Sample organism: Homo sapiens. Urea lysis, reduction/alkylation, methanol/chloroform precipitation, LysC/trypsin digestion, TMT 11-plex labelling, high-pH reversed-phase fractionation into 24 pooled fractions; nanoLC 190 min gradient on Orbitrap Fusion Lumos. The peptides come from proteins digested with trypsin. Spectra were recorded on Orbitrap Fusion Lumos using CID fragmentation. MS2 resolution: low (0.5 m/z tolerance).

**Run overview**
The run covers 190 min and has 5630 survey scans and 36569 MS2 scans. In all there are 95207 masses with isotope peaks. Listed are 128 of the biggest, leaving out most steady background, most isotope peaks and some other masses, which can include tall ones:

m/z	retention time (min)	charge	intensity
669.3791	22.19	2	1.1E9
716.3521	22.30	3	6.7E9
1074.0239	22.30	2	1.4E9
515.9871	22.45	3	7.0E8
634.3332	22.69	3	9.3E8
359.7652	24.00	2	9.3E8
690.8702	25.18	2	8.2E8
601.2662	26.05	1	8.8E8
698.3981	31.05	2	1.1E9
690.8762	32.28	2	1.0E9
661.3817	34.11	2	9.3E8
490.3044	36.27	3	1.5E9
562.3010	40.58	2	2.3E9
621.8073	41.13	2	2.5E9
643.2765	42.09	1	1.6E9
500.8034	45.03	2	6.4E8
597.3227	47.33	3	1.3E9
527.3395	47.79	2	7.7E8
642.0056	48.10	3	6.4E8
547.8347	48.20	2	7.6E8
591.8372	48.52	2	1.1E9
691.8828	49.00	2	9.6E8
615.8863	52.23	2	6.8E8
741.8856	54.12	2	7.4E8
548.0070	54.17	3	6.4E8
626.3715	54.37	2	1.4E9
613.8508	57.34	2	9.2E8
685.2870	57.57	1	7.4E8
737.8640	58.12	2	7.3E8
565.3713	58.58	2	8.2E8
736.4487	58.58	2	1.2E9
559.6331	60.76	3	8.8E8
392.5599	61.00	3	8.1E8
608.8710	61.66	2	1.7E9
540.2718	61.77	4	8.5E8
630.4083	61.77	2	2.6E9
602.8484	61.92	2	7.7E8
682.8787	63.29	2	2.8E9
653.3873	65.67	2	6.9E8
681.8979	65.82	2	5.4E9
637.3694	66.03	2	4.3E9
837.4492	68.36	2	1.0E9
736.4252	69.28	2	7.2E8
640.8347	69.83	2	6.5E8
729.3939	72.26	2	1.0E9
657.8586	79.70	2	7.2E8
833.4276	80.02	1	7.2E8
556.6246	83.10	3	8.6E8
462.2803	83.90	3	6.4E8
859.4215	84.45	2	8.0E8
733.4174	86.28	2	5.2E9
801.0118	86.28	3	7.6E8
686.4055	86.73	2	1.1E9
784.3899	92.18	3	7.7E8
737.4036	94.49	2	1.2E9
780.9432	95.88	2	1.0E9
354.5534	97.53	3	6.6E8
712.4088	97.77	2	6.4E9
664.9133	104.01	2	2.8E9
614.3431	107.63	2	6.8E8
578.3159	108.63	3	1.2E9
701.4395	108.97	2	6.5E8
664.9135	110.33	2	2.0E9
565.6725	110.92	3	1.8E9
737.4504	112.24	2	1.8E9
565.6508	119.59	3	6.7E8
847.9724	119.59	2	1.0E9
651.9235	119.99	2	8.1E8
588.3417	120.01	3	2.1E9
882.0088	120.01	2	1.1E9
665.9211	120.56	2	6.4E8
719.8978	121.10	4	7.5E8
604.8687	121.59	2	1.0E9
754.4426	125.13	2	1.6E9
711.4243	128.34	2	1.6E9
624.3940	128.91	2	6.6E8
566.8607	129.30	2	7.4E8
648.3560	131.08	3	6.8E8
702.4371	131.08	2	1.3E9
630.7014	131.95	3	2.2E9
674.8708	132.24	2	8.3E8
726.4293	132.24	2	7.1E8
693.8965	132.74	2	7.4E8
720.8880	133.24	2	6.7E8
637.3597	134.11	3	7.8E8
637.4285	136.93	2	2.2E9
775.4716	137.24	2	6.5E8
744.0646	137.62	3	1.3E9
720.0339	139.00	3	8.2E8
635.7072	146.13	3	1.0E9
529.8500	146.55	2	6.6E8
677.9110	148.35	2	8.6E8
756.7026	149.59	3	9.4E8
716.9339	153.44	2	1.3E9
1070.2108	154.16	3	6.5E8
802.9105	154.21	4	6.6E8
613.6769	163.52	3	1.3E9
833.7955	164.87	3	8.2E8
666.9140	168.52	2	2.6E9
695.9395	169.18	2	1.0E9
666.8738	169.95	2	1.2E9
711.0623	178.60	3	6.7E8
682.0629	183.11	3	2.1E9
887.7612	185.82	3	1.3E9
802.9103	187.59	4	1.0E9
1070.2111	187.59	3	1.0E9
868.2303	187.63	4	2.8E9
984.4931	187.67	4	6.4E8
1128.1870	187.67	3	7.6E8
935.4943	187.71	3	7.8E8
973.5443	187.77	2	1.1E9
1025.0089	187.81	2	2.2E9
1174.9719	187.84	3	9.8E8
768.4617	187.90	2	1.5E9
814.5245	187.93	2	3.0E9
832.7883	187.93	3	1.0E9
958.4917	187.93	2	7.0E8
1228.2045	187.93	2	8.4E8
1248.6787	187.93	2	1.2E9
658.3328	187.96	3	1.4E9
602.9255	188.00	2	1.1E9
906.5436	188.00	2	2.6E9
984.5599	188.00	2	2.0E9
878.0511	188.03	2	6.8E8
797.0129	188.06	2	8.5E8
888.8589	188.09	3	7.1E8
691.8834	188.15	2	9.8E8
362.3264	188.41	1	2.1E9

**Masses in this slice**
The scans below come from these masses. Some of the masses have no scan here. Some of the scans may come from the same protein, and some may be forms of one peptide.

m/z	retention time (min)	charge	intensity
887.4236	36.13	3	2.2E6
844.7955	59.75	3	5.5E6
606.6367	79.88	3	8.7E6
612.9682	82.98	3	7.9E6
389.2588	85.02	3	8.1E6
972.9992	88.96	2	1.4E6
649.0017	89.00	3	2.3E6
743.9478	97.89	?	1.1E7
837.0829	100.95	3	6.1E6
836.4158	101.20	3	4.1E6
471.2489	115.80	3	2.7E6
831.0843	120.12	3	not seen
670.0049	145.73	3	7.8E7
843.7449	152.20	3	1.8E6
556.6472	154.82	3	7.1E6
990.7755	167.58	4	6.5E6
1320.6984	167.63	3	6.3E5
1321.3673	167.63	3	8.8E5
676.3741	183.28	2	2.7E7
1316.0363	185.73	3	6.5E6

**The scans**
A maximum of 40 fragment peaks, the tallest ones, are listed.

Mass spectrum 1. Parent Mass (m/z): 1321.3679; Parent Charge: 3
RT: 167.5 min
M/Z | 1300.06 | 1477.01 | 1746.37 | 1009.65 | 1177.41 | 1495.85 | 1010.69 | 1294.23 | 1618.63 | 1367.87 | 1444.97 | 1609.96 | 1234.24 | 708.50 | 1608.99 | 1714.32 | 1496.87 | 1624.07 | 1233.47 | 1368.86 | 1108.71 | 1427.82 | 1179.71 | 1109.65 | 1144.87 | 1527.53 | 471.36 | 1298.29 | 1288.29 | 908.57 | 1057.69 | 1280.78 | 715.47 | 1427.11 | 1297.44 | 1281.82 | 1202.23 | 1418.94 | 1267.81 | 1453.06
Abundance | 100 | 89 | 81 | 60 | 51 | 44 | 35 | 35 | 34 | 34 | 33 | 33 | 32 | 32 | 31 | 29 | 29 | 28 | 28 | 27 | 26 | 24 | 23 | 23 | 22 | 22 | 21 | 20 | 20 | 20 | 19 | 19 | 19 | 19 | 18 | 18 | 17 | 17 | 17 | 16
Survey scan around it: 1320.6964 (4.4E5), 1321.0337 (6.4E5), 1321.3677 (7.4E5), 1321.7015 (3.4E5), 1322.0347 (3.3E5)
Match: [TMT6plex]-QIPFPSGTPLHANSM[Oxidation]VSENVIQSTAVTTVSSGTK[TMT6plex] via the M+2 peak (0.45) / [TMT6plex]-QIPFPSGTPLHAN[Deamidated]SM[Oxidation]VSENVIQSTAVTTVSSGTK[TMT6plex] via the M+1 peak (0.25) / [TMT6plex]-QIPFPSGTPLHANSM[Oxidation]VSEN[Deamidated]VIQSTAVTTVSSGTK[TMT6plex] via the M+1 peak (0.15)
Either deamidation, or the instrument picked a heavier isotope.
Source protein: Aminoacyl tRNA synthase complex-interacting multifunctional protein 1 (AIMP1, Q12904)
Assignments for the first candidate: b2+ at 471.36; y5+ at 708.50; b4+ at 715.47; y7+ at 908.57; y8+ at 1009.65; y8+ isotope at 1010.69; b8+ at 1057.69; y9+ at 1108.71; y9+ isotope at 1109.65; y10+ at 1179.71; b21++ at 1233.47; y22-H2O++ at 1234.24; b10+ at 1267.81; y11+ at 1280.78; y11+ isotope at 1281.82; b22-H2O++ at 1288.29; b22++ at 1297.44; y12+ at 1367.87; y12+ isotope at 1368.86; b25++ at 1427.11; y13+ at 1495.85; y13+ isotope at 1496.87; y14+ at 1608.99; y14+ isotope at 1609.96; b31++ at 1714.32

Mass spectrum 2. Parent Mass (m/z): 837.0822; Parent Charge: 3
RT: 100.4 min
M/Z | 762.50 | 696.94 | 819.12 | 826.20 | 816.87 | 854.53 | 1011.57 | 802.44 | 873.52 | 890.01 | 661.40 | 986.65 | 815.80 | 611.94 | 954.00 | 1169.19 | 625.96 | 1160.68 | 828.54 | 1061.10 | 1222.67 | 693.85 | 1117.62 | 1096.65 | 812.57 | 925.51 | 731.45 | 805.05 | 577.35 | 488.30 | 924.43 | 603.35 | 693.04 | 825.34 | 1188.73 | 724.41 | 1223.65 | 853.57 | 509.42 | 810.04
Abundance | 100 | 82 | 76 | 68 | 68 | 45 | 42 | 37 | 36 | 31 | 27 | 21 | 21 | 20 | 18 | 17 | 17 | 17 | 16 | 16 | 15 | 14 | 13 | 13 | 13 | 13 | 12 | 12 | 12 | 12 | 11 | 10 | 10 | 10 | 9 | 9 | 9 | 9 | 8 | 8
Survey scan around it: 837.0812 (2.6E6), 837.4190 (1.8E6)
Match: [TMT6plex]-VYVADN[Deamidated]C[Carbamidomethyl]GLYAQAEM[Oxidation]SNK[TMT6plex] via the M+1 peak (0.45) / [TMT6plex]-VYVADNC[Carbamidomethyl]GLYAQAEM[Oxidation]SNK[TMT6plex] via the M+2 peak (0.15)
Either deamidation, or the instrument picked a heavier isotope.
Source protein: rRNA methyltransferase 3, mitochondrial (MRM3, Q9HC36), if the peptide is right
Assignments for the first candidate: y3+ at 577.35; b9++ at 611.94; y4+ at 724.41; b13++ at 828.54; y5+ at 853.57; y6+ at 924.43; b9+ at 1222.67; b9+ isotope at 1223.65

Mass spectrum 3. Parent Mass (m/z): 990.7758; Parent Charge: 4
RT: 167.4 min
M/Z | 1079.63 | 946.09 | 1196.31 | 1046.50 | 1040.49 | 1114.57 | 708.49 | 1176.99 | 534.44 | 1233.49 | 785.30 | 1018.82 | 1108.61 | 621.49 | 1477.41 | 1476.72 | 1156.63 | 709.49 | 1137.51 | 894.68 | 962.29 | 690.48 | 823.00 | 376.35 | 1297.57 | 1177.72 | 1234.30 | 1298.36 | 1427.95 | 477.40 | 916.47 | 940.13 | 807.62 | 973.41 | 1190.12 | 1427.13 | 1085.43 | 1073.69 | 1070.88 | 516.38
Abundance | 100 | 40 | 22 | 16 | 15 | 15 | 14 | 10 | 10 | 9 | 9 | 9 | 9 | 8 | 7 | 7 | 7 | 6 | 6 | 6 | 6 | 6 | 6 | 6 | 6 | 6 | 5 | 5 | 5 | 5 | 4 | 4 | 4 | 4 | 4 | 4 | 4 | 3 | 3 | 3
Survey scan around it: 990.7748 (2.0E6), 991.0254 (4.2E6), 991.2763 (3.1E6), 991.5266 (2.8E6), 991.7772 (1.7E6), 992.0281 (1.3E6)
Match: [TMT6plex]-QIPFPSGTPLHANSM[Oxidation]VSENVIQSTAVTTVSSGTK[TMT6plex] (0.90)
Source protein: Aminoacyl tRNA synthase complex-interacting multifunctional protein 1 (AIMP1, Q12904)
Assignments: y1+ at 376.35; y2+ at 477.40; y3-H2O+ at 516.38; y3+ at 534.44; y4+ at 621.49; y5-H2O+ at 690.48; y5+ at 708.49; y5+ isotope at 709.49; y6+ at 807.62; b8-NH3+ at 1040.49; y9+ at 1108.61; b20++ at 1176.99; b21++ at 1233.49

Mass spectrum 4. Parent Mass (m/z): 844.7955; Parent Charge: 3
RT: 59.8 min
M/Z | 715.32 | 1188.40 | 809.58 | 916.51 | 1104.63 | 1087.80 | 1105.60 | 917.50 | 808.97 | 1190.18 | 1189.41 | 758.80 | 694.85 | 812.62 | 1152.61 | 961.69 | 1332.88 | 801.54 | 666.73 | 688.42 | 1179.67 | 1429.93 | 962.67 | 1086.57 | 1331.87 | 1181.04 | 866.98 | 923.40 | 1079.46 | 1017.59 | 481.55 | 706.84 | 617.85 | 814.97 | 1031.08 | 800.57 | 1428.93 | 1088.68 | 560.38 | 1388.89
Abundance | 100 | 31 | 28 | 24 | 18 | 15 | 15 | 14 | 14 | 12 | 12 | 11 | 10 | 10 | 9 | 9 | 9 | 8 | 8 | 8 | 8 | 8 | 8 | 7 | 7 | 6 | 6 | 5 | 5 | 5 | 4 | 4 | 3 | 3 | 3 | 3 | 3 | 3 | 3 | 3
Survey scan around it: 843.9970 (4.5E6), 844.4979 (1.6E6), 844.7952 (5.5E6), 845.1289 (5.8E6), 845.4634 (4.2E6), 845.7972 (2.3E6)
Match: [TMT6plex]-ENSQLDTSPPC[Carbamidomethyl]LGGNK[TMT6plex]K[TMT6plex] (0.99)
Source protein: BolA-like protein 1 (BOLA1, Q9Y3E2)
Assignments: y5++ at 481.55; b3+ at 560.38; y7++ at 617.85; y8++ at 666.73; b4+ at 688.42; y9++ at 715.32; y10++ at 758.80; b5+ at 801.54; y11++ at 808.97; b13++ at 814.97; b6+ at 916.51; b6+ isotope at 917.50; y13++ at 923.40; y5+ at 961.69; b7+ at 1017.59; b8-H2O+ at 1086.57; y16++ at 1087.80; b8+ at 1104.63; b8+ isotope at 1105.60; y8+ at 1331.87; y9+ at 1428.93

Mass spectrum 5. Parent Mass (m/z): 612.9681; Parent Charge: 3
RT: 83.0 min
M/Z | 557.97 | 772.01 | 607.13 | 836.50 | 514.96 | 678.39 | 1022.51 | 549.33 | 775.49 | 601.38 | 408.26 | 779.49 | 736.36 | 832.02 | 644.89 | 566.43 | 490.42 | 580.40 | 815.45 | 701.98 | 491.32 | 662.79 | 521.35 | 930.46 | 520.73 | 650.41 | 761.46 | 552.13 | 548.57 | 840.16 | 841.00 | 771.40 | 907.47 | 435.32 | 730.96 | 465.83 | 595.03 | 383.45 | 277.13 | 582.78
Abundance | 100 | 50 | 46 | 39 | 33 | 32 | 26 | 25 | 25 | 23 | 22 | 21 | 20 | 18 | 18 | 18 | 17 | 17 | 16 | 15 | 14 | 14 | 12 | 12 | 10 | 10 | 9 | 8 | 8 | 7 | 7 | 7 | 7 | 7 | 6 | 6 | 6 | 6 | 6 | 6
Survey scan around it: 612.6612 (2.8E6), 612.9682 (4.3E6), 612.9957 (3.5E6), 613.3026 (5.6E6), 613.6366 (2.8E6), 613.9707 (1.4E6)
Match: [TMT6plex]-FIC[Carbamidomethyl]EQDHQ[Deamidated]NFLR (0.95)
Source protein: Heat shock protein 105 kDa (HSPH1, Q92598)
Assignments: y6++ at 408.26; y3+ at 435.32; y7++ at 465.83; b2+ at 490.42; y8-H2O++ at 520.73; y4+ at 549.33; b7++ at 580.40; parent-H2O+++ at 607.13; b8++ at 644.89; b3+ at 650.41; y5+ at 678.39; b9++ at 701.98; y11++ at 730.96; b4-H2O+ at 761.46; b10++ at 775.49; b4+ at 779.49; y6+ at 815.45; b11++ at 832.02; b5+ at 907.47; y7+ at 930.46; b6+ at 1022.51

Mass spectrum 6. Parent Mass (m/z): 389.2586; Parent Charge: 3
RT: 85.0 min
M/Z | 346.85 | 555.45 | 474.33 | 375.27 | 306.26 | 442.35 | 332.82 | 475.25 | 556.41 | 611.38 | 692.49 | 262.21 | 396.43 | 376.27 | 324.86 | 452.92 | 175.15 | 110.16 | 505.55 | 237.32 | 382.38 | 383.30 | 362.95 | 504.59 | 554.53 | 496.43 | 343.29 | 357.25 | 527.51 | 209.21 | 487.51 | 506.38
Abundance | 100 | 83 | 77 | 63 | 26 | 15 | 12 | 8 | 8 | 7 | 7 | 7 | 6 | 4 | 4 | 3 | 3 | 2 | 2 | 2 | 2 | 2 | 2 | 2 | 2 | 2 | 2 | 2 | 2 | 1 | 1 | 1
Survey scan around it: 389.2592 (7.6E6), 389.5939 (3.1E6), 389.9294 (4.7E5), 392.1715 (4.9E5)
Match: [TMT6plex]-LVLHVLSR (0.99)
Source protein: F-box/WD repeat-containing protein 9 (FBXW9, Q5XUX1)
Assignments: imm(H) at 110.16; y1+ at 175.15; y2+ at 262.21; y5++ at 306.26; b1+ at 343.29; b4++ at 346.85; y6++ at 362.95; y3+ at 375.27; y3+ isotope at 376.27; b5++ at 396.43; b2+ at 442.35; b6++ at 452.92; y4+ at 474.33; y4+ isotope at 475.25; b3+ at 555.45; b3+ isotope at 556.41; y5+ at 611.38; b4+ at 692.49

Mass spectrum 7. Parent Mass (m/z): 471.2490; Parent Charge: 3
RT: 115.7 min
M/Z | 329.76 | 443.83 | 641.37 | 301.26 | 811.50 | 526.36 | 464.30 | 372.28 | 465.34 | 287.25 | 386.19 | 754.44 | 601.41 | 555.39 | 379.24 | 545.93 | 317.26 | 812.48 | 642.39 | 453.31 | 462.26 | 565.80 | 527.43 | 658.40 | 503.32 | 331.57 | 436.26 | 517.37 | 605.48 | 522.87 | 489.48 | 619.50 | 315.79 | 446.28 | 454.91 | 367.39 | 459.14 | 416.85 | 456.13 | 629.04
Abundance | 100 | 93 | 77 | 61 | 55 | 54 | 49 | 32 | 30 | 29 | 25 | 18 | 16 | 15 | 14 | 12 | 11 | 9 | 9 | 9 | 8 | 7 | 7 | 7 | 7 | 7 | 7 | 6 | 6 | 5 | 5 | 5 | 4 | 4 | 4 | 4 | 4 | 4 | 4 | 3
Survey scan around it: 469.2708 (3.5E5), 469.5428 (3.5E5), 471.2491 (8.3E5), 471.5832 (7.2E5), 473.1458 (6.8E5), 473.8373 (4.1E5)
Match: [TMT6plex]-SFHGLDFGFR (0.99)
Source protein: Centrosomal protein of 164 kDa (CEP164, Q9UPV0)
Assignments: b3++ at 301.26; b1+ at 317.26; b4++ at 329.76; y3+ at 379.24; b5++ at 386.19; a2+ at 436.26; b6++ at 443.83; b2-H2O+ at 446.28; b2+ at 464.30; b7++ at 517.37; y4+ at 526.36; y4+ isotope at 527.43; b8++ at 545.93; b3+ at 601.41; b9++ at 619.50; y5+ at 641.37; y5+ isotope at 642.39; b4+ at 658.40; y6+ at 754.44; y7+ at 811.50; y7+ isotope at 812.48

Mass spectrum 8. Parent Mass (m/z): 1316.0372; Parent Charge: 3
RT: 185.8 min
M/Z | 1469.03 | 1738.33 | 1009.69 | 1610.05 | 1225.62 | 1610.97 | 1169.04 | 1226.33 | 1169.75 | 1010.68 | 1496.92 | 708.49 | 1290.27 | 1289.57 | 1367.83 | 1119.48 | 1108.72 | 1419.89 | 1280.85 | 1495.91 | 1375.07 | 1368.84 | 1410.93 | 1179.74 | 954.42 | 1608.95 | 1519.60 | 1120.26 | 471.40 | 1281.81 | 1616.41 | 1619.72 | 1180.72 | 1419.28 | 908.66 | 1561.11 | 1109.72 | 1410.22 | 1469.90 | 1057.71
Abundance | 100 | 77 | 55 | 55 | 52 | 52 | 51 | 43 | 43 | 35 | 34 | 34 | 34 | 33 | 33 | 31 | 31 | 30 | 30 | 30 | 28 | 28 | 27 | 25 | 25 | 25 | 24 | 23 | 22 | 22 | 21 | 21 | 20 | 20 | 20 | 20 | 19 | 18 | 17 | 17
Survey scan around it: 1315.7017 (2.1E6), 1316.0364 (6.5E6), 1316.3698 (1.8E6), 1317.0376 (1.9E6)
Match: [TMT6plex]-QIPFPSGTPLHAN[Deamidated]SMVSENVIQSTAVTTVSSGTK[TMT6plex] via the M+1 peak (0.65) / [TMT6plex]-QIPFPSGTPLHANSMVSEN[Deamidated]VIQSTAVTTVSSGTK[TMT6plex] via the M+1 peak (0.15) / [TMT6plex]-Q[Deamidated]IPFPSGTPLHANSMVSENVIQSTAVTTVSSGTK[TMT6plex] via the M+1 peak (0.05)
Source protein: Aminoacyl tRNA synthase complex-interacting multifunctional protein 1 (AIMP1, Q12904)
Assignments for the first candidate: b2+ at 471.40; y5+ at 708.49; y7+ at 908.66; b16++ at 954.42; y8+ at 1009.69; y8+ isotope at 1010.68; b8+ at 1057.71; y9+ at 1108.72; y9+ isotope at 1109.72; b19++ at 1119.48; b20++ at 1169.04; y10+ at 1179.74; y10+ isotope at 1180.72; b21++ at 1225.62; y11+ at 1280.85; y11+ isotope at 1281.81; b22++ at 1289.57; y12+ at 1367.83; y12+ isotope at 1368.84; b24-H2O++ or b24-NH3++ at 1375.07; b25-H2O++ at 1410.22; b25++ at 1419.28; b26++ at 1469.03; y13+ at 1495.91; y13+ isotope at 1496.92; b27++ at 1519.60; b28-H2O++ at 1561.11; y14+ at 1608.95; b29++ at 1619.72; y32++ at 1738.33

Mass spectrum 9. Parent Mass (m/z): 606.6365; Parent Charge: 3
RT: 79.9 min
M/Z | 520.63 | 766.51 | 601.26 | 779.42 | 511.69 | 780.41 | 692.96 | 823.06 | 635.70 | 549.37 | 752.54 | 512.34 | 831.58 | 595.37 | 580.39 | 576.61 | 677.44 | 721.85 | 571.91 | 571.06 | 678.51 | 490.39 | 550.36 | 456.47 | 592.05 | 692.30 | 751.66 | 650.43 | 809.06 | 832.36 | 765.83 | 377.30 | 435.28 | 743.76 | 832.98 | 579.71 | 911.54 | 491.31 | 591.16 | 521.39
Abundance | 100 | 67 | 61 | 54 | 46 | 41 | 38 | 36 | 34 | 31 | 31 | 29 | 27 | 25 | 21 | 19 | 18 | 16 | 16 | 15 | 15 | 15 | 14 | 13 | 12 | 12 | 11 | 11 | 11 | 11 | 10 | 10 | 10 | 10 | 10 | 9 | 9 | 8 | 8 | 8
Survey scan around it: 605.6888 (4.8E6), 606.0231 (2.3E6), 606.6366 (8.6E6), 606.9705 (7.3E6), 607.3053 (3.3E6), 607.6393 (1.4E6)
Compared with scan 5, the neutral mass is about 18.99 Da lighter. Shared peaks include that scan's b2+, b3+, b4+, y3+ and y4+. Moved by the same mass, divided by the ion's charge: that scan's b8++ to 635.70, b9++ to 692.30, b10++ to 765.83, y7+ to 911.54, y7++ to 456.47.
Match: [TMT6plex]-FIC[Carbamidomethyl]EQD[Dehydrated]HQNFLR (0.75)
Source protein: Heat shock protein 105 kDa (HSPH1, Q92598), if the peptide is right
Assignments: b1+ at 377.30; y3+ at 435.28; y7++ at 456.47; b2+ at 490.39; y8++ at 520.63; y4+ at 549.37; y4+ isotope at 550.36; b8++ at 635.70; b3+ at 650.43; y5+ at 677.44; b9++ at 692.30; b10++ at 765.83; b4+ at 779.42; y7+ at 911.54

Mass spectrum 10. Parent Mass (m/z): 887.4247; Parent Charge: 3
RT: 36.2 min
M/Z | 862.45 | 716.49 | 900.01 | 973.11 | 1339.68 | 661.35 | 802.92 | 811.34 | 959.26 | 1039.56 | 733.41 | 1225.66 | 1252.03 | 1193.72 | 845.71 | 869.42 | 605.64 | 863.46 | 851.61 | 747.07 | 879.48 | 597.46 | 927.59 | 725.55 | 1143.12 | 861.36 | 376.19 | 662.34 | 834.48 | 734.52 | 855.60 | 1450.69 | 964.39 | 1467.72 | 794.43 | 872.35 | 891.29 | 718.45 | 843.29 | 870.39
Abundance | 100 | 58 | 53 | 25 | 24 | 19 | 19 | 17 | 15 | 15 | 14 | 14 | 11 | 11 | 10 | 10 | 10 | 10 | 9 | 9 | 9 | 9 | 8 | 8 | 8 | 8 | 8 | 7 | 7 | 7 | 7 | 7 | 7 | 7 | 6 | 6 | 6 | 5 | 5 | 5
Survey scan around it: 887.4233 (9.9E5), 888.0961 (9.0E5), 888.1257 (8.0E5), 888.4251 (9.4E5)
Match: [TMT6plex]-NNFGAEPPHQNGEC[Carbamidomethyl]YPNEK[TMT6plex] (0.99)
Source protein: Heat shock protein 105 kDa (HSPH1, Q92598)
Assignments: y1+ at 376.19; b9++ at 597.46; b10++ or y9-H2O++ at 661.35; y4+ at 716.49; b11++ at 718.45; y10-H2O++ at 725.55; b5+ at 733.41; b12++ at 747.07; b13++ at 811.34; a6+ at 834.48; y12++ at 851.61; b6+ at 862.45; b6+ isotope at 863.46; y5+ at 879.48; y13++ at 900.01; b15++ at 973.11; y6+ at 1039.56; b18++ at 1143.12; b9+ at 1193.72; y8+ at 1225.66; y9+ at 1339.68; y10-NH3+ at 1450.69; y10+ at 1467.72

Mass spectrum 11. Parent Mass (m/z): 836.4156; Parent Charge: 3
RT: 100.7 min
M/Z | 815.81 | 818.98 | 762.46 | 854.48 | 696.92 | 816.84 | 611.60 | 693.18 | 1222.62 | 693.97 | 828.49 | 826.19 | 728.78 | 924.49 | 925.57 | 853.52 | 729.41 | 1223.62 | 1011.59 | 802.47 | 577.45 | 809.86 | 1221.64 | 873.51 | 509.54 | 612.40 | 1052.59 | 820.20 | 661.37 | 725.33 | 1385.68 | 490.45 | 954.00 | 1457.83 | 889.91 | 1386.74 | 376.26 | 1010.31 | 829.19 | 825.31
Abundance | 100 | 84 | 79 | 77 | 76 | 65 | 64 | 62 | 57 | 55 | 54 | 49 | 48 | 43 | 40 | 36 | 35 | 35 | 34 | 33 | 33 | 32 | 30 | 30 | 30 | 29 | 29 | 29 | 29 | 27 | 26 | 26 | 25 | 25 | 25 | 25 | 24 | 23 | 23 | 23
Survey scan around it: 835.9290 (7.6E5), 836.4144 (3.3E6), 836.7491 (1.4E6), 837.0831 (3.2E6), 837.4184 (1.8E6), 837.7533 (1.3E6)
Match: [TMT6plex]-VYVADNC[Carbamidomethyl]GLYAQAEM[Oxidation]SNK[TMT6plex] (0.90)
Source protein: rRNA methyltransferase 3, mitochondrial (MRM3, Q9HC36)
Assignments: y1+ at 376.26; y2+ at 490.45; y3+ at 577.45; b9++ at 611.60; b10++ at 693.18; y11++ or b11++ at 728.78; b13-H2O++ at 818.98; y5+ at 853.52; b6-H2O+ at 873.51; y6+ at 924.49; y7+ at 1052.59; b9+ at 1221.64

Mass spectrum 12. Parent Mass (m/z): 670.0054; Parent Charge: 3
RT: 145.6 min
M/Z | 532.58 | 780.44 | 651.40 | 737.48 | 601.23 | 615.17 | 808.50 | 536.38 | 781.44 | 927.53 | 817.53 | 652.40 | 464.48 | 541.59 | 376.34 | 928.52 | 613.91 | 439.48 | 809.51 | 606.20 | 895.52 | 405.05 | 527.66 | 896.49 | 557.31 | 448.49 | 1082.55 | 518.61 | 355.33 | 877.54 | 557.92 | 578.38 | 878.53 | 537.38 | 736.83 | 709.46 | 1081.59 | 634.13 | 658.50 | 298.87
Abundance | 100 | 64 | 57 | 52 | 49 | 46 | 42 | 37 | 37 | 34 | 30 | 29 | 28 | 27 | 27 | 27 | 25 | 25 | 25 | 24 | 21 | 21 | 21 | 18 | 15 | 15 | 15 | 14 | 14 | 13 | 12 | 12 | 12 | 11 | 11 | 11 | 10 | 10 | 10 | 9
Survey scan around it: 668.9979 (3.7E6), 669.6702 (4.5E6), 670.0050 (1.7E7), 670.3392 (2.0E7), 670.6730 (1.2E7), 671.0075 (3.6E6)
Match: [TMT6plex]-HNDLVSWFEDC[Carbamidomethyl]K[TMT6plex] (0.99)
Source protein: RNA ligase 1 (RLIG1, Q8N999)
Assignments: b3++ at 298.87; b4++ at 355.33; y1+ at 376.34; b5++ at 405.05; b6-H2O++ at 439.48; b6++ at 448.49; y5++ at 464.48; b7-H2O++ at 532.58; y2+ at 536.38; y2+ isotope at 537.38; b7++ at 541.59; y6++ at 557.31; b3-H2O+ at 578.38; y7++ at 601.23; b8++ at 615.17; y3+ at 651.40; y3+ isotope at 652.40; b4+ at 709.46; b10++ at 736.83; y4+ at 780.44; y4+ isotope at 781.44; b5+ at 808.50; b5+ isotope at 809.51; b6-H2O+ at 877.54; b6+ at 895.52; y5+ at 927.53; b7+ at 1081.59

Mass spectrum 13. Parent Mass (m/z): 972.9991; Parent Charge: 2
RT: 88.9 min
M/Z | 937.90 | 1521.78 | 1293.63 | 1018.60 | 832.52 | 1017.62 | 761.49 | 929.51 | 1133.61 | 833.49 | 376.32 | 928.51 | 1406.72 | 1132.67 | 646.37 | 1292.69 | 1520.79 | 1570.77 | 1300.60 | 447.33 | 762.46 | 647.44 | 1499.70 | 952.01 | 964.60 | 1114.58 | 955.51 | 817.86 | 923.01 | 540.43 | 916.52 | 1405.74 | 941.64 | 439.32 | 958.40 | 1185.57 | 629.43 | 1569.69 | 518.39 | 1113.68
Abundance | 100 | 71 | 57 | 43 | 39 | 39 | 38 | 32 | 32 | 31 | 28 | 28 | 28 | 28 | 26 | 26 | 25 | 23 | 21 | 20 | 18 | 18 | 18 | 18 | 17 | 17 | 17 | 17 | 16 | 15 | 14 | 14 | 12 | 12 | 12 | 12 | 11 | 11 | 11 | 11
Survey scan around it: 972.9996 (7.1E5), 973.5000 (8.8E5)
Match: TPLIDLC[Carbamidomethyl]DGQADQAAK[TMT6plex] (0.99)
Source protein: Constitutive coactivator of PPAR-gamma-like protein 1 (FAM120A, Q9NZB2)
Assignments: y1+ at 376.32; y2+ at 447.33; y3+ at 518.39; b5+ at 540.43; y4-NH3+ at 629.43; y4+ at 646.37; y5+ at 761.49; y5+ isotope at 762.46; y6+ at 832.52; b8+ at 928.51; y8+ at 1017.62; b10+ at 1113.68; y9-H2O+ at 1114.58; y9+ at 1132.67; y10+ at 1292.69; y11+ at 1405.74; y12+ at 1520.79; b15+ at 1569.69

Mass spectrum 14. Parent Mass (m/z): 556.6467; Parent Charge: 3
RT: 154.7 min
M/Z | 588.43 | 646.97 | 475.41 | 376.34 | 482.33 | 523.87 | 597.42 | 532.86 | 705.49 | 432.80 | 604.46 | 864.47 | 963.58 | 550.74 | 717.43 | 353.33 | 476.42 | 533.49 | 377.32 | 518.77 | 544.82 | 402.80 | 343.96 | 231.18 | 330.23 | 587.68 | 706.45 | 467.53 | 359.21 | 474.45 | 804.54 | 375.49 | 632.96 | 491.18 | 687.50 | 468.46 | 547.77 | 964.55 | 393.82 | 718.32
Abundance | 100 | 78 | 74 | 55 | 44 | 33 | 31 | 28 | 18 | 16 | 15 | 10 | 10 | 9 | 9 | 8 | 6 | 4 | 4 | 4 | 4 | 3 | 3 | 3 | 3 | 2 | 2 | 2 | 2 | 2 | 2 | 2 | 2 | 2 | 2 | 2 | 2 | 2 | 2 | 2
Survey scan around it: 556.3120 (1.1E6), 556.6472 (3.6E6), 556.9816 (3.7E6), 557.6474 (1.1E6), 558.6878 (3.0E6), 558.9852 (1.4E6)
Match: [TMT6plex]-MPC[Carbamidomethyl]VFVTEVK[TMT6plex] (0.99)
Source protein: RNA ligase 1 (RLIG1, Q8N999)
Assignments: y4++ at 353.33; y1+ at 376.34; y1+ isotope at 377.32; y5++ at 402.80; b5++ at 432.80; y6-H2O++ at 467.53; y2+ at 475.41; b6++ at 482.33; b7-H2O++ at 523.87; b7++ at 532.86; parent-H2O+++ at 550.74; b8-H2O++ at 588.43; b8++ at 597.42; y3+ at 604.46; b9++ at 646.97; y4+ at 705.49; y4+ isotope at 706.45; b4+ at 717.43; b4+ isotope at 718.32; y5+ at 804.54; b5+ at 864.47; b6+ at 963.58; b6+ isotope at 964.55

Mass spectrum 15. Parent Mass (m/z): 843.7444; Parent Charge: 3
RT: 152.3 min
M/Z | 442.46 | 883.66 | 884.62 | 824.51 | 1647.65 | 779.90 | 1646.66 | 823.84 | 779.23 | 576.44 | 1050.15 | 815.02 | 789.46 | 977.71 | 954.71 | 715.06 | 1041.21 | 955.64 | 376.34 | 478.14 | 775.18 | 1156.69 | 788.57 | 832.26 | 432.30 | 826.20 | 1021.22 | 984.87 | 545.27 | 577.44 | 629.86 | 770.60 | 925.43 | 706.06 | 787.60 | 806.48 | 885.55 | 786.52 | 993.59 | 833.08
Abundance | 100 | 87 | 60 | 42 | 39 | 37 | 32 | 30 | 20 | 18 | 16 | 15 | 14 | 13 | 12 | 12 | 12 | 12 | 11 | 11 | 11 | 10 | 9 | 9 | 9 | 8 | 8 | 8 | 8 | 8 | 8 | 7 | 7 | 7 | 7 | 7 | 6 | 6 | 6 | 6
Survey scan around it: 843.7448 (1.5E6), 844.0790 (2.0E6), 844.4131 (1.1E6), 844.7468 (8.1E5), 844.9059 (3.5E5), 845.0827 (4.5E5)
Match: [TMT6plex]-AGS[Phospho]DGDIMDSSTEAPPISIK[TMT6plex] (0.65) / [TMT6plex]-AGSDGDIMDS[Phospho]STEAPPISIK[TMT6plex] (0.10)
Localization is not certain.
Source protein: Capping protein, Arp2/3 and myosin-I linker protein 2 (CARMIL2, Q6F5E8), if the peptide is right
Assignments for the first candidate: y1+ at 376.34; y6++ at 442.46; y7++ at 478.14; y3+ at 576.44; y3+ isotope at 577.44; b10++ at 629.86; b12-H2O++ at 715.06; b14-H3PO4++ at 775.18; b13-H2O++ at 779.23; y5+ at 786.52; b13++ at 788.57; b14-H2O++ at 815.02; b14++ at 823.84; y6+ at 883.66; y6+ isotope at 884.62; b7+ at 925.43; y7+ at 954.71; b17++ at 977.71; b18++ at 1021.22; b14+ at 1646.66; b14+ isotope at 1647.65

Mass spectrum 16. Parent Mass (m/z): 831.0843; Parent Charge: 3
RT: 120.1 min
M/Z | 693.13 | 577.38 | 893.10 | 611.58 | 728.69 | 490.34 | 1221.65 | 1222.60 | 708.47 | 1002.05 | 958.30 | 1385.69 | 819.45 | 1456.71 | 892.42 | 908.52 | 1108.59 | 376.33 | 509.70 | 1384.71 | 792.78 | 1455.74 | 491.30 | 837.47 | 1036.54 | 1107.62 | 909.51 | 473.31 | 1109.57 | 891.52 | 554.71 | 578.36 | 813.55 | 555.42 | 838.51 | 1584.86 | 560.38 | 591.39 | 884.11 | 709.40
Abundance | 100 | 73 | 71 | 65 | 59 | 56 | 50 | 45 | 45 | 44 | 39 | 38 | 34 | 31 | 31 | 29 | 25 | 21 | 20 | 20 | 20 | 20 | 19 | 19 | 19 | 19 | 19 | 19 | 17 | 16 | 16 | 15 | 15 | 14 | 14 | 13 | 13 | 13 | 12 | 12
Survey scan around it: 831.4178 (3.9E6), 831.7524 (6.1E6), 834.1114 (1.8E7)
Compared with scan 11, this peptide measures about 15.99 Da lighter. Shared peaks include scan 11's b9+, b9++, b10++, y1+, y2+ and y3+. Moved by the same mass: scan 11's y5+ to 837.47, y6+ to 908.52, y7+ to 1036.54.
Match: [TMT6plex]-VYVADNC[Carbamidomethyl]GLYAQAEMSNK[TMT6plex] (0.99)
Source protein: rRNA methyltransferase 3, mitochondrial (MRM3, Q9HC36)
Assignments: y1+ at 376.33; y2-NH3+ at 473.31; y2+ at 490.34; y2+ isotope at 491.30; b8++ or y8++ at 554.71; y3-NH3+ at 560.38; y3+ at 577.38; y3+ isotope at 578.36; b3+ at 591.39; b9++ at 611.58; b10++ at 693.13; y4+ at 708.47; y4+ isotope at 709.40; b11++ at 728.69; y5+ at 837.47; y5+ isotope at 838.51; b6+ at 891.52; b14++ at 892.42; y6+ at 908.52; y6+ isotope at 909.51; b15++ at 958.30; y7+ at 1036.54; y8+ at 1107.62; b8+ at 1108.59; b8+ isotope at 1109.57; b9+ at 1221.65; b9+ isotope at 1222.60; b10+ at 1384.71; b11+ at 1455.74

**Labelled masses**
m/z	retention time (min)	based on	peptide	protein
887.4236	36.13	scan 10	[TMT6plex]-NNFGAEPPHQNGEC[Carbamidomethyl]YPNEK[TMT6plex]	HSPH1
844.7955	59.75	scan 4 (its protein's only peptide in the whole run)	[TMT6plex]-ENSQLDTSPPC[Carbamidomethyl]LGGNK[TMT6plex]K[TMT6plex]	BOLA1 (rests on one peptide)
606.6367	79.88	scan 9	[TMT6plex]-FIC[Carbamidomethyl]EQD[Dehydrated]HQNFLR (uncertain)	HSPH1, if the peptide is right
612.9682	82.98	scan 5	[TMT6plex]-FIC[Carbamidomethyl]EQDHQ[Deamidated]NFLR	HSPH1
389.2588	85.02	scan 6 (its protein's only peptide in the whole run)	[TMT6plex]-LVLHVLSR	FBXW9 (rests on one peptide)
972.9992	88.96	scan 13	TPLIDLC[Carbamidomethyl]DGQADQAAK[TMT6plex]	FAM120A
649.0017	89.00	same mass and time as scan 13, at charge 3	TPLIDLC[Carbamidomethyl]DGQADQAAK[TMT6plex]	FAM120A
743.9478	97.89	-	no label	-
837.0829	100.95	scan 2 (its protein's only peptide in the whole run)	[TMT6plex]-VYVADN[Deamidated]C[Carbamidomethyl]GLYAQAEM[Oxidation]SNK[TMT6plex] via the M+1 peak (only a guess)	MRM3, if the peptide is right (rests on one peptide)
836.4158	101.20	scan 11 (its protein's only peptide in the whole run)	[TMT6plex]-VYVADNC[Carbamidomethyl]GLYAQAEM[Oxidation]SNK[TMT6plex]	MRM3 (rests on one peptide)
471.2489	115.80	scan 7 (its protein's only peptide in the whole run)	[TMT6plex]-SFHGLDFGFR	CEP164 (rests on one peptide)
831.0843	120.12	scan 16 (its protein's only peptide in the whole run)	[TMT6plex]-VYVADNC[Carbamidomethyl]GLYAQAEMSNK[TMT6plex]	MRM3 (rests on one peptide)
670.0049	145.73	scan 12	[TMT6plex]-HNDLVSWFEDC[Carbamidomethyl]K[TMT6plex]	RLIG1
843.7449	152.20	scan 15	[TMT6plex]-AGS[Phospho]DGDIMDSSTEAPPISIK[TMT6plex] (uncertain)	CARMIL2, if the peptide is right
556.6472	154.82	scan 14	[TMT6plex]-MPC[Carbamidomethyl]VFVTEVK[TMT6plex]	RLIG1
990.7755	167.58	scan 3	[TMT6plex]-QIPFPSGTPLHANSM[Oxidation]VSENVIQSTAVTTVSSGTK[TMT6plex]	AIMP1
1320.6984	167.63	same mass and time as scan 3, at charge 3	[TMT6plex]-QIPFPSGTPLHANSM[Oxidation]VSENVIQSTAVTTVSSGTK[TMT6plex]	AIMP1
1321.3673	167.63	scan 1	[TMT6plex]-QIPFPSGTPLHANSM[Oxidation]VSENVIQSTAVTTVSSGTK[TMT6plex] via the M+2 peak (uncertain)	AIMP1
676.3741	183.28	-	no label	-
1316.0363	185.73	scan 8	[TMT6plex]-QIPFPSGTPLHAN[Deamidated]SMVSENVIQSTAVTTVSSGTK[TMT6plex] via the M+1 peak (uncertain)	AIMP1

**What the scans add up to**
- Scans 5 and 10: 2 peptides of Heat shock protein 105 kDa (HSPH1, Q92598). These scans cover residues 656-667 and 832-850 of its 858 residues. Scan 9 may belong here too.
- Scans 12 and 14: 2 peptides of RNA ligase 1 (RLIG1, Q8N999). These scans cover residues 11-20 and 234-245 of its 325 residues.